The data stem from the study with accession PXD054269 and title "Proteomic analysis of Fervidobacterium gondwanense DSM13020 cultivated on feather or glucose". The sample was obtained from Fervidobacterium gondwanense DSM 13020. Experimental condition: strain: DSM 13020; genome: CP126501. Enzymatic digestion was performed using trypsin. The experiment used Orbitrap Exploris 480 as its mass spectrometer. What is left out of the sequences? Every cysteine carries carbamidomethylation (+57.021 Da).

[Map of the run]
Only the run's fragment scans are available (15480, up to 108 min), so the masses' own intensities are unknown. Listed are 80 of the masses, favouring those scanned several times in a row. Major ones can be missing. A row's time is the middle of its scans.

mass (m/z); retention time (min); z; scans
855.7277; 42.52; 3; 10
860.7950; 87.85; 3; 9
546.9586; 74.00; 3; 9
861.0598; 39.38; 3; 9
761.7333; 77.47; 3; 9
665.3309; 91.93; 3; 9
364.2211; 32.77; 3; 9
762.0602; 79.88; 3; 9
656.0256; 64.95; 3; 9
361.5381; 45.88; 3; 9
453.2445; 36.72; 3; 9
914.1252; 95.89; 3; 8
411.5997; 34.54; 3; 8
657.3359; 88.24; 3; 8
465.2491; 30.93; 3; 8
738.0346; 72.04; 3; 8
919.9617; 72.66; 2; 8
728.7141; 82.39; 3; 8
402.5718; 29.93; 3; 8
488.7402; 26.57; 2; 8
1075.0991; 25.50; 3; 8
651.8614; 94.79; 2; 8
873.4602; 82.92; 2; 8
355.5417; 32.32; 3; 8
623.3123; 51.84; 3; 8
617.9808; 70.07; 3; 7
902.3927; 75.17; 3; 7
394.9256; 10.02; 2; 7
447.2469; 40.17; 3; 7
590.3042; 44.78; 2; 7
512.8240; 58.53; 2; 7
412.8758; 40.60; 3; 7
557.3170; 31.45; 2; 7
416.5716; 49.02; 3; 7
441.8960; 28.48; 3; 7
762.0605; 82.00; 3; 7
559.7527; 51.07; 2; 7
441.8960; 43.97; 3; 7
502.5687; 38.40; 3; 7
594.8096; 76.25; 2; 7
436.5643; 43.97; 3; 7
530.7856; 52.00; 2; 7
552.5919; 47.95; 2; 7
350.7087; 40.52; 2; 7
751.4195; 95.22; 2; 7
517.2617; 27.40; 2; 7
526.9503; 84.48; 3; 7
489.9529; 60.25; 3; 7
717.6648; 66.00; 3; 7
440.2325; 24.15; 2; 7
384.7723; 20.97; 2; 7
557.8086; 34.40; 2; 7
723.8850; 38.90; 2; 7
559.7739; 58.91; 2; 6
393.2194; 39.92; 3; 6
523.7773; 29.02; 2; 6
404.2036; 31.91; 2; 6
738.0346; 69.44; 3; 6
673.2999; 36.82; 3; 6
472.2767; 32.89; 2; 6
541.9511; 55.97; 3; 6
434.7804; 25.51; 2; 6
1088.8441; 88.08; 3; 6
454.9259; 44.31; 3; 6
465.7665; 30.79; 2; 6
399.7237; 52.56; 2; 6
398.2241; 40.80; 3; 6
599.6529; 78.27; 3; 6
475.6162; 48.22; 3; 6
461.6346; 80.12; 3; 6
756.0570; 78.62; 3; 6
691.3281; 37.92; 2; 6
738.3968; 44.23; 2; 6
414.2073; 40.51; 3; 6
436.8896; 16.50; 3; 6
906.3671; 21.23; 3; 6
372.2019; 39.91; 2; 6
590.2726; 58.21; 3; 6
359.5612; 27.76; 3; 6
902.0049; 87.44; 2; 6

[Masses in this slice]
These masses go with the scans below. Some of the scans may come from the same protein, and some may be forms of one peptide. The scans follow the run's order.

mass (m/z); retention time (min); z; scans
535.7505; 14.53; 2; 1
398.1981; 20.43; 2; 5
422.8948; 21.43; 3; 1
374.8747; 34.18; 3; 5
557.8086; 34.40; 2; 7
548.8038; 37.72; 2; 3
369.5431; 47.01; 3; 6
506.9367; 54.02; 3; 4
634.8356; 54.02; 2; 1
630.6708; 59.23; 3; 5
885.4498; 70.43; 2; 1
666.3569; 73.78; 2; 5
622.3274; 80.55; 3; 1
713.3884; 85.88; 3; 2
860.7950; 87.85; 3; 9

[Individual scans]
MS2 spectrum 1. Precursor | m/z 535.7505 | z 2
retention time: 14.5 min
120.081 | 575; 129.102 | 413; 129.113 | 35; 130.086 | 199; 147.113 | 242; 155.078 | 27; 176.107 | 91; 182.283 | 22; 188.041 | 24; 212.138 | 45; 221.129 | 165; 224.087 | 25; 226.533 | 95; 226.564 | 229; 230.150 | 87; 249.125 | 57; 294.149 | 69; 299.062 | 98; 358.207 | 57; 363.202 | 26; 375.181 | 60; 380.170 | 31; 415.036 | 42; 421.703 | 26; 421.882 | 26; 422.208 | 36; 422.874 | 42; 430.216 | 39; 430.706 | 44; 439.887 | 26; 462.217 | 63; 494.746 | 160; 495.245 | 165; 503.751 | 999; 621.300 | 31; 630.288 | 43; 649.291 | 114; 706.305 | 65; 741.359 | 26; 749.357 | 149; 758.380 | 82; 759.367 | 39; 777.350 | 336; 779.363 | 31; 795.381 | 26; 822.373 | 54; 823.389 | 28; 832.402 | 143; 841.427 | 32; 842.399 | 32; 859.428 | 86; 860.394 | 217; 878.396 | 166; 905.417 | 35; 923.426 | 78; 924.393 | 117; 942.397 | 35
Assignments: 120.081 -> imm F | 129.102 -> y1-H2O | 129.113 -> imm R | 130.086 -> y1-NH3 | 147.113 -> y1 | 221.129 -> a2 | 230.150 -> y2-CH4SO | 249.125 -> b2 | 294.149 -> y2 | 358.207 -> y4-CH4SO | 380.170 -> b7-H2O^2+ | 422.208 -> y4 | 430.216 -> y8-CH4SO^2+ | 462.217 -> y8^2+ | 503.751 -> p-CH4SO^2+ | 621.300 -> a5 | 649.291 -> b5 | 706.305 -> b6 | 749.357 -> a7 | 758.380 -> y7-CH4SO | 777.350 -> b7 | 822.373 -> y7 | 859.428 -> y8-CH4SO | 860.394 -> b8-CH4SO | 905.417 -> y8-H2O | 923.426 -> y8 | 924.393 -> b8
Rank 1: FTERDGAM[Oxidation]K, confident, 99%
Source protein: Glyceraldehyde-3-phosphate dehydrogenase (SAMN02745226_01588, A0A1M7T5U4)

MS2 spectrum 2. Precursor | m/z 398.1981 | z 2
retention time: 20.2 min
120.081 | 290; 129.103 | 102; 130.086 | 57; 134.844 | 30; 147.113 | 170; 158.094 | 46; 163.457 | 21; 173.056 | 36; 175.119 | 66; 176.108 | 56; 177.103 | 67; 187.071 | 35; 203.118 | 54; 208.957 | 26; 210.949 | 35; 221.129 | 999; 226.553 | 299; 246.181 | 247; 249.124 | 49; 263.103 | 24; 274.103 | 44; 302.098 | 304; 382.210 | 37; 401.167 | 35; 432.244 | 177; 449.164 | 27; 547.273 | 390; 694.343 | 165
Assignments: 120.081 -> imm F | 129.103 -> y1-H2O | 130.086 -> y1-NH3 | 147.113 -> y1 | 173.056 -> internal-DG | 187.071 -> internal-GE | 221.129 -> a2 | 246.181 -> y2 | 249.124 -> b2 | 263.103 -> internal-FD | 302.098 -> internal-DGE | 401.167 -> internal-DGEV | 432.244 -> y4 | 449.164 -> internal-FDGE | 547.273 -> y5 | 694.343 -> y6
Rank 1: TFDGEVK, confident, 99%
Source protein: Glyceraldehyde-3-phosphate dehydrogenase (SAMN02745226_01588, A0A1M7T5U4)

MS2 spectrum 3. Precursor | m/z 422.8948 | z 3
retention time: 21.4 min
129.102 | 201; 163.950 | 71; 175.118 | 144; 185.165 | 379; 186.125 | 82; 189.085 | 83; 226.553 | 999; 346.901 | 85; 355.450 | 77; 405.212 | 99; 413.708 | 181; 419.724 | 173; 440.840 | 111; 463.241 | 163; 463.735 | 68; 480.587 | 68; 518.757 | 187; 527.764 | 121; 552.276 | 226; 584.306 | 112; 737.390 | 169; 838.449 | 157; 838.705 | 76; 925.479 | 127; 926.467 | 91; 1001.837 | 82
Assignments: 175.118 -> y1 | 185.165 -> a2 | 186.125 -> internal-GK | 189.085 -> internal-ST | 405.212 -> y3 | 419.724 -> y7^2+ | 463.241 -> y8^2+ | 518.757 -> y9-H2O^2+ | 527.764 -> y9^2+ | 552.276 -> y4 | 584.306 -> y10^2+ | 737.390 -> y6 | 838.449 -> y7 | 925.479 -> y8
Rank 1: VIESTGKFTER, confident, 99%
Source protein: Glyceraldehyde-3-phosphate dehydrogenase (SAMN02745226_01588, A0A1M7T5U4)

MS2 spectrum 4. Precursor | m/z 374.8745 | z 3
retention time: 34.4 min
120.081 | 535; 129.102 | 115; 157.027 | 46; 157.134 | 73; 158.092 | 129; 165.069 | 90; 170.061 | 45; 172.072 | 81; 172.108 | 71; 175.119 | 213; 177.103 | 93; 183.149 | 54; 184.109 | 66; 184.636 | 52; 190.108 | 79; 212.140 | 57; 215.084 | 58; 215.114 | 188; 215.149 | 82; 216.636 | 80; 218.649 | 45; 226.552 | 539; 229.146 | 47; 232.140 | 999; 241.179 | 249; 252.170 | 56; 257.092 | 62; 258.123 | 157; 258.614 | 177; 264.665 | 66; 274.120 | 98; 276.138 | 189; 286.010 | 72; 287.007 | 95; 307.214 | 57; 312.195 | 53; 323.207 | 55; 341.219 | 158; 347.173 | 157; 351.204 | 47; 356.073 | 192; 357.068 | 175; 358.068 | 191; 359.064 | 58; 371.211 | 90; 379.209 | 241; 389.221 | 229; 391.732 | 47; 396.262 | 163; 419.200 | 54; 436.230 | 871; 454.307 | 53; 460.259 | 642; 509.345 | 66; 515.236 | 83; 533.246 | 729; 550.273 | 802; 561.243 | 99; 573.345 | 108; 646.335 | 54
Assignments: 120.081 -> imm F | 158.092 -> y1-NH3 | 172.072 -> internal-NG | 175.119 -> y1 | 190.108 -> y3^2+ | 212.140 -> b2-CH4SO | 215.114 -> y2-NH3 | 232.140 -> y2 | 276.138 -> b2 | 371.211 -> b3-H2O | 379.209 -> y3 | 389.221 -> b3 | 396.262 -> b4-CH4SO | 419.200 -> y4-NH3 | 436.230 -> y4 | 460.259 -> b4 | 509.345 -> b5-CH4SO | 533.246 -> y5-NH3 | 550.273 -> y5 | 573.345 -> b5 | 646.335 -> y6-NH3
Rank 1: M[Oxidation]KIAINGFGR, confident, 99%
Source protein: Glyceraldehyde-3-phosphate dehydrogenase (SAMN02745226_01588, A0A1M7T5U4)

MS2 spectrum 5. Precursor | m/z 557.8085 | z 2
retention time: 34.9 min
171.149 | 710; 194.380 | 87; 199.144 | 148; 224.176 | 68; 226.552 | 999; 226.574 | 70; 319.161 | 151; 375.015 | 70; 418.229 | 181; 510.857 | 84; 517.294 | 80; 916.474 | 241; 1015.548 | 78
Assignments: 171.149 -> a2 | 199.144 -> b2 | 319.161 -> y3 | 418.229 -> y4 | 517.294 -> y5 | 916.474 -> y9 | 1015.548 -> y10
Rank 1: VVDGNIVVN[Deamidated]GK, probable, 95%
Source protein: Glyceraldehyde-3-phosphate dehydrogenase (SAMN02745226_01588, A0A1M7T5U4)

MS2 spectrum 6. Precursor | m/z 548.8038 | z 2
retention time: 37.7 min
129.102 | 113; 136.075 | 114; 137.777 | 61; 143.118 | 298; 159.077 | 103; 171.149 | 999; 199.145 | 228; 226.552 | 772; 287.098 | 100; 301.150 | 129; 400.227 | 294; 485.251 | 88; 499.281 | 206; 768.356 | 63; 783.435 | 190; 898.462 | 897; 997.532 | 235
Compared with scan 5, the neutral mass is about 18.01 Da lighter. The peaks in common include that scan's b2. Moved by the same mass: scan 5's y3 to 301.150, y9 to 898.462, y10 to 997.532.
Assignments: 129.102 -> y1-H2O | 171.149 -> a2 | 199.145 -> b2 | 287.098 -> internal-DGN | 301.150 -> y3 | 783.435 -> y8 | 898.462 -> y9 | 997.532 -> y10
Rank 1: VVDGNIVVN[Ammonia-loss]GK, likely, 70%
Source protein: Glyceraldehyde-3-phosphate dehydrogenase (SAMN02745226_01588, A0A1M7T5U4), if the peptide is right

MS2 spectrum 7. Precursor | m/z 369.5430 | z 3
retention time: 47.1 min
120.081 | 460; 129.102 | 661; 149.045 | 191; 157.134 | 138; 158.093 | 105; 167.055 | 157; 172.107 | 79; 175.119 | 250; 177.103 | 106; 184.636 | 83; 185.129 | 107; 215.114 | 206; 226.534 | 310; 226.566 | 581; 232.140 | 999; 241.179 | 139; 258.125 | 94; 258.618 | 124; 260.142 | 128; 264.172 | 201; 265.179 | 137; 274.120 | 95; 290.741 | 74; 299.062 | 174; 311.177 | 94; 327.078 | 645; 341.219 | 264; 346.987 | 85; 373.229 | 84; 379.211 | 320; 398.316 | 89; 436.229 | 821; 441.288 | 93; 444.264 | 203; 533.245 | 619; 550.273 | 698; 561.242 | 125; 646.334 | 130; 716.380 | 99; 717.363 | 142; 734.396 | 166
Compared with scan 4, this peptide measures about 15.99 Da lighter. The peaks in common include that scan's y1, y2, y3, y4 and y5. Shifted by that mass: that scan's b2 to 260.142, b3 to 373.229, b4 to 444.264.
Assignments: 120.081 -> imm F | 157.134 -> internal-IA-CO | 158.093 -> y1-NH3 | 175.119 -> y1 | 185.129 -> internal-IA | 215.114 -> y2-NH3 | 232.140 -> y2 | 260.142 -> b2 | 373.229 -> b3 | 379.211 -> y3 | 436.229 -> y4 | 444.264 -> b4 | 533.245 -> y5-NH3 | 550.273 -> y5 | 646.334 -> y6-NH3 | 717.363 -> y7-NH3 | 734.396 -> y7
Rank 1: MKIAINGFGR, confident, 99%
Source protein: Glyceraldehyde-3-phosphate dehydrogenase (SAMN02745226_01588, A0A1M7T5U4)

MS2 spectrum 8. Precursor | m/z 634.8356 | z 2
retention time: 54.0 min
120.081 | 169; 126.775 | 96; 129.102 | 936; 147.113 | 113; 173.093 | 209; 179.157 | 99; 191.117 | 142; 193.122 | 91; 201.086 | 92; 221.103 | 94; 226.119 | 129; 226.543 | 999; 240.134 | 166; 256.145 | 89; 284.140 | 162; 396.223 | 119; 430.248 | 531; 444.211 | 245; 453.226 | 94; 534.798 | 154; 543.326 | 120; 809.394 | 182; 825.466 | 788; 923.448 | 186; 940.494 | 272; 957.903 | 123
Assignments: 129.102 -> y1-H2O | 147.113 -> y1 | 173.093 -> a2 | 201.086 -> b2 | 256.145 -> internal-PW-CO | 284.140 -> internal-PW | 396.223 -> internal-PANL | 430.248 -> y3 | 444.211 -> b4 | 534.798 -> y9^2+ | 543.326 -> y4 | 825.466 -> y7 | 940.494 -> y8
Rank 1: AEKDPANLPWK, confident, 99%
Source protein: Glyceraldehyde-3-phosphate dehydrogenase (SAMN02745226_01588, A0A1M7T5U4)

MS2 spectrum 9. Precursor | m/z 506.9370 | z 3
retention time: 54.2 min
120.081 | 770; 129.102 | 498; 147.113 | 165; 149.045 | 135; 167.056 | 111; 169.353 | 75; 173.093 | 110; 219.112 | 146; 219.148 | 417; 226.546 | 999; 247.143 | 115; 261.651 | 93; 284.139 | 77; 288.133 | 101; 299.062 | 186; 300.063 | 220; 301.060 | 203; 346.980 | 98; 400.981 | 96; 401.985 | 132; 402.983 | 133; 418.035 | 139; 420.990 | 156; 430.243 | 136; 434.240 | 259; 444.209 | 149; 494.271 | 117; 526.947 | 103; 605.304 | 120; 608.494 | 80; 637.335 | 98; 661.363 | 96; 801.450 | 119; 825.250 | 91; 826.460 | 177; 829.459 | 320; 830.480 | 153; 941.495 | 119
Assignments: 120.081 -> imm F | 129.102 -> y1-H2O | 147.113 -> y1 | 219.148 -> a2 | 247.143 -> b2 | 434.240 -> y3 | 444.209 -> internal-AEKD | 661.363 -> y5 | 829.459 -> y7
Rank 1: VFAEKDPANLPW[Trp->Kynurenin]K, unlikely, 35%
Source protein: Glyceraldehyde-3-phosphate dehydrogenase (SAMN02745226_01588, A0A1M7T5U4), if the peptide is right

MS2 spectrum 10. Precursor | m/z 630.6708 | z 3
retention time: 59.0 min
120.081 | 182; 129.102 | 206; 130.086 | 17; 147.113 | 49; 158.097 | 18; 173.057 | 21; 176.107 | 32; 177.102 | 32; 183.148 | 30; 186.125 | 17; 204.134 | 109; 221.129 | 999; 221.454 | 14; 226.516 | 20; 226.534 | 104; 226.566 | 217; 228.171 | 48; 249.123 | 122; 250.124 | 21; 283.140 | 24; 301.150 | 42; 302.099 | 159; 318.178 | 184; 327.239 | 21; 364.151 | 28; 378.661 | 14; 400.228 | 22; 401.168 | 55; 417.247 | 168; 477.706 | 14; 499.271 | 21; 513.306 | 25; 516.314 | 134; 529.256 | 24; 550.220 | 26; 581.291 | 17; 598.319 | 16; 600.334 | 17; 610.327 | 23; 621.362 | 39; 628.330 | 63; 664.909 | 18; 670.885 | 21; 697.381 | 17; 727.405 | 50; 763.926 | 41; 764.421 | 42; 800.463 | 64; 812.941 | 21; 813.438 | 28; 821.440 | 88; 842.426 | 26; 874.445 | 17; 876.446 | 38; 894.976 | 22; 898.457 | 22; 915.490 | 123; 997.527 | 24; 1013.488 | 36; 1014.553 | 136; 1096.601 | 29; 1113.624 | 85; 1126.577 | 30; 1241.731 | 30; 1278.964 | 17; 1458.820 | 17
Assignments: 120.081 -> imm F | 129.102 -> y1-H2O | 130.086 -> y1-NH3 | 147.113 -> y1 | 173.057 -> internal-DG | 186.125 -> y2-H2O | 204.134 -> y2 | 221.129 -> a2 | 228.171 -> internal-VK | 249.123 -> b2 | 301.150 -> y3-NH3 | 302.099 -> internal-DGE | 318.178 -> y3 | 327.239 -> internal-VKV | 364.151 -> b3 | 401.168 -> internal-DGEV | 417.247 -> y4 | 499.271 -> y10-NH3^2+ | 516.314 -> y5 | 550.220 -> b5 | 621.362 -> y12^2+ | 763.926 -> y15^2+ | 800.463 -> y8 | 812.941 -> y16-NH3^2+ | 813.438 -> y16-NH3^2+ 13C | 821.440 -> y16^2+ | 876.446 -> b8 | 894.976 -> y17^2+ | 898.457 -> y9-NH3 | 915.490 -> y9 | 997.527 -> y10-NH3 | 1014.553 -> y10 | 1096.601 -> y11-NH3 | 1113.624 -> y11 | 1241.731 -> y12
Rank 1: TFDGEVKVVDGNIVVNGK, confident, 99%
Source protein: Glyceraldehyde-3-phosphate dehydrogenase (SAMN02745226_01588, A0A1M7T5U4)

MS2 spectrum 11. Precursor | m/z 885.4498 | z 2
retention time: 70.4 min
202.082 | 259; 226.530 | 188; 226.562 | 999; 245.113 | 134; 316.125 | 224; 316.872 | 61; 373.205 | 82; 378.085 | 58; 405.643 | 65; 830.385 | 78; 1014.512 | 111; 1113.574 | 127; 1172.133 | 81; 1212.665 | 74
Assignments: 202.082 -> b2 | 245.113 -> y2 | 316.125 -> b3 | 373.205 -> y3 | 830.385 -> y7 | 1014.512 -> y9 | 1113.574 -> y10 | 1212.665 -> y11
Rank 1: NSNIEVVAINDLDKPE, confident, 99%
Source protein: Glyceraldehyde-3-phosphate dehydrogenase (SAMN02745226_01588, A0A1M7T5U4)

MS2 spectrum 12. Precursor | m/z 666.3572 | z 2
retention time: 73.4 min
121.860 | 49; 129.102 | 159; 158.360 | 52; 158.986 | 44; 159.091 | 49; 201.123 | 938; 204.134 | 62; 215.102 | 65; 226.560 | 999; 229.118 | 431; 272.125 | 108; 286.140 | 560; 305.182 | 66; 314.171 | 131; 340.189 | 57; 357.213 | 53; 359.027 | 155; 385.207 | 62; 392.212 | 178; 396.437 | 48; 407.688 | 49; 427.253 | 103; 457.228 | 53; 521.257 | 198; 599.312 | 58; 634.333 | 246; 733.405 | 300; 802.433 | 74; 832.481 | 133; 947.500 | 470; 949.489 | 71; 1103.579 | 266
Assignments: 129.102 -> y1-H2O | 201.123 -> a2 | 204.134 -> y2 | 215.102 -> internal-VD | 229.118 -> b2 | 272.125 -> internal-GVD | 286.140 -> b3 | 305.182 -> y3 | 314.171 -> internal-VDV | 357.213 -> a4 | 385.207 -> b4 | 392.212 -> y4 | 427.253 -> internal-DVVI | 521.257 -> y5 | 599.312 -> b6 | 634.333 -> y6 | 733.405 -> y7 | 832.481 -> y8 | 947.500 -> y9 | 1103.579 -> y11
Rank 1: DLGVDVVIESTGK, confident, 99%
Source protein: Glyceraldehyde-3-phosphate dehydrogenase (SAMN02745226_01588, A0A1M7T5U4)

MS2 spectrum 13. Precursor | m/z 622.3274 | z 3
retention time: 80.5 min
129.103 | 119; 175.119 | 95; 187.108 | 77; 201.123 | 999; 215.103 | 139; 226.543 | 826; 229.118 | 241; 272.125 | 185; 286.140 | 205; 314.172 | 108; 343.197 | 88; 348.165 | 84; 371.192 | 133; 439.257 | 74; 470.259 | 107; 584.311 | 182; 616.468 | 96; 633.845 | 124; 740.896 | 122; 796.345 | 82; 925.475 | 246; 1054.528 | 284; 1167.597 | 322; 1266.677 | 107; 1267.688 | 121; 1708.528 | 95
Compared with scan 12, the neutral mass is about 533.26 Da heavier. Shared peaks include that scan's b2 and b3. Shifted by that mass: scan 12's y4 to 925.475 (y8 here), y5 to 1054.528 (y9 here), y6 to 1167.597 (y10 here), y7 to 1266.677 (y11 here).
Assignments: 175.119 -> y1 | 187.108 -> internal-VD-CO | 201.123 -> a2 | 215.103 -> internal-VD | 229.118 -> b2 | 272.125 -> internal-GVD | 286.140 -> b3 | 314.172 -> internal-VDV | 371.192 -> internal-GVDV | 584.311 -> y10^2+ | 633.845 -> y11^2+ | 740.896 -> y13^2+ | 925.475 -> y8 | 1054.528 -> y9 | 1167.597 -> y10 | 1266.677 -> y11 | 1267.688 -> y11 13C
Rank 1: DLGVDVVIESTGKFTER, confident, 99%
Source protein: Glyceraldehyde-3-phosphate dehydrogenase (SAMN02745226_01588, A0A1M7T5U4)

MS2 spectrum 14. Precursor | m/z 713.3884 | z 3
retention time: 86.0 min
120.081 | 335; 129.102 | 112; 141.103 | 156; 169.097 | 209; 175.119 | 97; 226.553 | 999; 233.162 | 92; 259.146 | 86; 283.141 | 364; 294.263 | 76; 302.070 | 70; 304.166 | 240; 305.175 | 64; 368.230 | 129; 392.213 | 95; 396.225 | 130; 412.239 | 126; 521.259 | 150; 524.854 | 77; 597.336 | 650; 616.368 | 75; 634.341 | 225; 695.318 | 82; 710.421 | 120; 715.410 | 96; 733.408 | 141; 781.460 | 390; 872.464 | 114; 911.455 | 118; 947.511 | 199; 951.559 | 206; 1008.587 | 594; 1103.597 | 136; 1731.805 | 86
Against scan 12, this peptide measures about 806.44 Da heavier. Shared peaks include scan 12's y4, y5, y6, y7, y9 and y11.
Assignments: 129.102 -> y1-H2O | 141.103 -> a2 | 169.097 -> b2 | 283.141 -> b3 | 368.230 -> a4 | 392.213 -> y4 | 396.225 -> b4 | 521.259 -> y5 | 634.341 -> y6 | 733.408 -> y7 | 947.511 -> y9 | 1103.597 -> y11
Rank 1: PANLPWKDLGVDVVIESTGK, probable, 90%
Source protein: Glyceraldehyde-3-phosphate dehydrogenase (SAMN02745226_01588, A0A1M7T5U4)

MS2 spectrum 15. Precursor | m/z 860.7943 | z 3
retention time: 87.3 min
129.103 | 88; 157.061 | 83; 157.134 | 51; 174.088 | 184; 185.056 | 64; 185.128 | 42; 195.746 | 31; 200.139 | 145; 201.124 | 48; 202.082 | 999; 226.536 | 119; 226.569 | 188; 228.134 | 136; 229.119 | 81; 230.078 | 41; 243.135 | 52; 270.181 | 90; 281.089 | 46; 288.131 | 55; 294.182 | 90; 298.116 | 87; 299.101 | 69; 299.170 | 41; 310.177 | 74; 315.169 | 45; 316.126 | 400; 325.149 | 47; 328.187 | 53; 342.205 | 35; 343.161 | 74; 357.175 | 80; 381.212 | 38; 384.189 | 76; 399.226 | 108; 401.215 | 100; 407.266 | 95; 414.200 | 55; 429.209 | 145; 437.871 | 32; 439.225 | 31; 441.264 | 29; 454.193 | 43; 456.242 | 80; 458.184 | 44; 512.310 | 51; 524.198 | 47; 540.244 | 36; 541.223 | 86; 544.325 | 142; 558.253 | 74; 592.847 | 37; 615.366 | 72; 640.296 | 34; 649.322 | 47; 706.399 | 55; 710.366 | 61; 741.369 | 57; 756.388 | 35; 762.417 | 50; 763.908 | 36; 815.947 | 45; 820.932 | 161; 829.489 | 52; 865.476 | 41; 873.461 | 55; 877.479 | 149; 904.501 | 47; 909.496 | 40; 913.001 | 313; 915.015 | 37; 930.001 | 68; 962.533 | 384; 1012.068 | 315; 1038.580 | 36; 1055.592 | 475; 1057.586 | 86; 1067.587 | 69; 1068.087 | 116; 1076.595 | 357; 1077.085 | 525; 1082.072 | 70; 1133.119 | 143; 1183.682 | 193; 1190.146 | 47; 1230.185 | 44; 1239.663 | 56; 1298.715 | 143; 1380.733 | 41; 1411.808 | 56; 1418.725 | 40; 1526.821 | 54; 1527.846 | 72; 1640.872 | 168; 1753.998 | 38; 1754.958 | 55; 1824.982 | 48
Relative to scan 11, the neutral mass is about 810.48 Da heavier. Shared peaks include scan 11's b2 and b3. Shifted by that mass: that scan's y2 to 1055.592 (y9 here), y3 to 1183.682 (y10 here), y7 to 1640.872 (y14 here), y9 to 1824.982 (y16 here).
Assignments: 129.103 -> y1-H2O | 157.134 -> internal-AI-CO | 174.088 -> a2 | 185.056 -> b2-NH3 | 185.128 -> internal-AI | 200.139 -> internal-NI-CO | 201.124 -> internal-EV-CO | 202.082 -> b2 | 228.134 -> internal-NI | 229.119 -> internal-EV | 230.078 -> internal-ND | 243.135 -> internal-IE | 270.181 -> internal-VVA | 288.131 -> a3 | 294.182 -> y2 | 298.116 -> b3-H2O | 299.101 -> b3-NH3 | 299.170 -> internal-AIN | 310.177 -> internal-EVV-H2O | 315.169 -> internal-SNI | 316.126 -> b3 | 328.187 -> internal-EVV | 342.205 -> internal-IEV | 343.161 -> internal-IND | 357.175 -> internal-NIE | 399.226 -> internal-EVVA | 401.215 -> a4 | 407.266 -> y3 | 414.200 -> internal-AIND | 429.209 -> b4 | 540.244 -> b5-H2O | 541.223 -> b5-NH3 | 544.325 -> y4 | 558.253 -> b5 | 615.366 -> y5 | 640.296 -> b6-NH3 | 706.399 -> y12^2+ | 756.388 -> b7 | 763.908 -> y13^2+ | 820.932 -> y14^2+ | 829.489 -> y7 | 877.479 -> y15^2+ | 913.001 -> y16^2+ | 962.533 -> y17^2+ | 1012.068 -> y18^2+ | 1038.580 -> y9-NH3 | 1055.592 -> y9 | 1067.587 -> y19-H2O^2+ | 1068.087 -> y19-NH3^2+ | 1076.595 -> y19^2+ | 1133.119 -> y20^2+ | 1183.682 -> y10 | 1190.146 -> y21^2+ | 1298.715 -> y11 | 1411.808 -> y12 | 1526.821 -> y13 | 1640.872 -> y14 | 1824.982 -> y16
Rank 1: NSNIEVVAINDLDKPETLAHLFK, confident, 99%
Source protein: Glyceraldehyde-3-phosphate dehydrogenase (SAMN02745226_01588, A0A1M7T5U4)

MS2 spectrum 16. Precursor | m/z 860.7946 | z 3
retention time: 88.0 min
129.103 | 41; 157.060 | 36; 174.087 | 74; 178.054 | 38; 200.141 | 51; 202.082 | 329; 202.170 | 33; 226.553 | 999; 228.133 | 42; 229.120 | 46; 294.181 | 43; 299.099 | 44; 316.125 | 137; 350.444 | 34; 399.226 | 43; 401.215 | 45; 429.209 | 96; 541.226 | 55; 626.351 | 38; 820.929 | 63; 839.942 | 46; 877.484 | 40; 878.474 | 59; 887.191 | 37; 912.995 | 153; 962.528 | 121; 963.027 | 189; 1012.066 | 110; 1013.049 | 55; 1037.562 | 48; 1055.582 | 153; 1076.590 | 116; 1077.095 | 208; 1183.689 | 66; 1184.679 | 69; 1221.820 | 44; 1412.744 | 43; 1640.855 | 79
Same precursor as scan 15. Recurring here: that scan's y10, y14, y14^2+, y15^2+, y16^2+, y17^2+, y18^2+ and y19^2+.
Assignments: 129.103 -> y1-H2O | 174.087 -> a2 | 200.141 -> internal-NI-CO | 202.082 -> b2 | 228.133 -> internal-NI | 294.181 -> y2 | 299.099 -> b3-NH3 | 316.125 -> b3 | 399.226 -> internal-EVVA | 401.215 -> a4 | 429.209 -> b4 | 541.226 -> b5-NH3 | 820.929 -> y14^2+ | 877.484 -> y15^2+ | 912.995 -> y16^2+ | 962.528 -> y17^2+ | 963.027 -> y17^2+ 13C | 1012.066 -> y18^2+ | 1037.562 -> y9-H2O | 1055.582 -> y9 | 1076.590 -> y19^2+ | 1077.095 -> y19^2+ 13C | 1183.689 -> y10 | 1640.855 -> y14
Rank 1: NSNIEVVAINDLDKPETLAHLFK, confident, 99%
Source protein: Glyceraldehyde-3-phosphate dehydrogenase (SAMN02745226_01588, A0A1M7T5U4)

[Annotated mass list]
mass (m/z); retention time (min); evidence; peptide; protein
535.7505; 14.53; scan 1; FTERDGAM[Oxidation]K; Glyceraldehyde-3-phosphate dehydrogenase (A0A1M7T5U4)
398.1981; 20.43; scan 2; TFDGEVK; Glyceraldehyde-3-phosphate dehydrogenase (A0A1M7T5U4)
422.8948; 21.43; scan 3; VIESTGKFTER; Glyceraldehyde-3-phosphate dehydrogenase (A0A1M7T5U4)
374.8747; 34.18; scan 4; M[Oxidation]KIAINGFGR; Glyceraldehyde-3-phosphate dehydrogenase (A0A1M7T5U4)
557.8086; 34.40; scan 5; VVDGNIVVN[Deamidated]GK; Glyceraldehyde-3-phosphate dehydrogenase (A0A1M7T5U4)
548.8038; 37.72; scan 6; VVDGNIVVN[Ammonia-loss]GK (uncertain); Glyceraldehyde-3-phosphate dehydrogenase (A0A1M7T5U4), if the peptide is right
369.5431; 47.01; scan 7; MKIAINGFGR; Glyceraldehyde-3-phosphate dehydrogenase (A0A1M7T5U4)
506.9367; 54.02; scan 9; VFAEKDPANLPW[Trp->Kynurenin]K (only a guess); Glyceraldehyde-3-phosphate dehydrogenase (A0A1M7T5U4), if the peptide is right
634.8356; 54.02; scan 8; AEKDPANLPWK; Glyceraldehyde-3-phosphate dehydrogenase (A0A1M7T5U4)
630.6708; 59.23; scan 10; TFDGEVKVVDGNIVVNGK; Glyceraldehyde-3-phosphate dehydrogenase (A0A1M7T5U4)
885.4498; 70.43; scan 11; NSNIEVVAINDLDKPE; Glyceraldehyde-3-phosphate dehydrogenase (A0A1M7T5U4)
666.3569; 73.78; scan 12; DLGVDVVIESTGK; Glyceraldehyde-3-phosphate dehydrogenase (A0A1M7T5U4)
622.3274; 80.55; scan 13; DLGVDVVIESTGKFTER; Glyceraldehyde-3-phosphate dehydrogenase (A0A1M7T5U4)
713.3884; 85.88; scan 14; PANLPWKDLGVDVVIESTGK; Glyceraldehyde-3-phosphate dehydrogenase (A0A1M7T5U4)
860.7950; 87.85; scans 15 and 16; NSNIEVVAINDLDKPETLAHLFK; Glyceraldehyde-3-phosphate dehydrogenase (A0A1M7T5U4)

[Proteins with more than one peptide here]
- Scans 1, 2, 3, 4, 5, 7, 8, 10, 11, 12, 13, 14, 15 and 16: 12 peptides of Glyceraldehyde-3-phosphate dehydrogenase (SAMN02745226_01588, A0A1M7T5U4). These scans cover residues 1-10, 23-45, 52-69 and 75-107 of its 332 residues. Scans 6 and 9 may belong here too.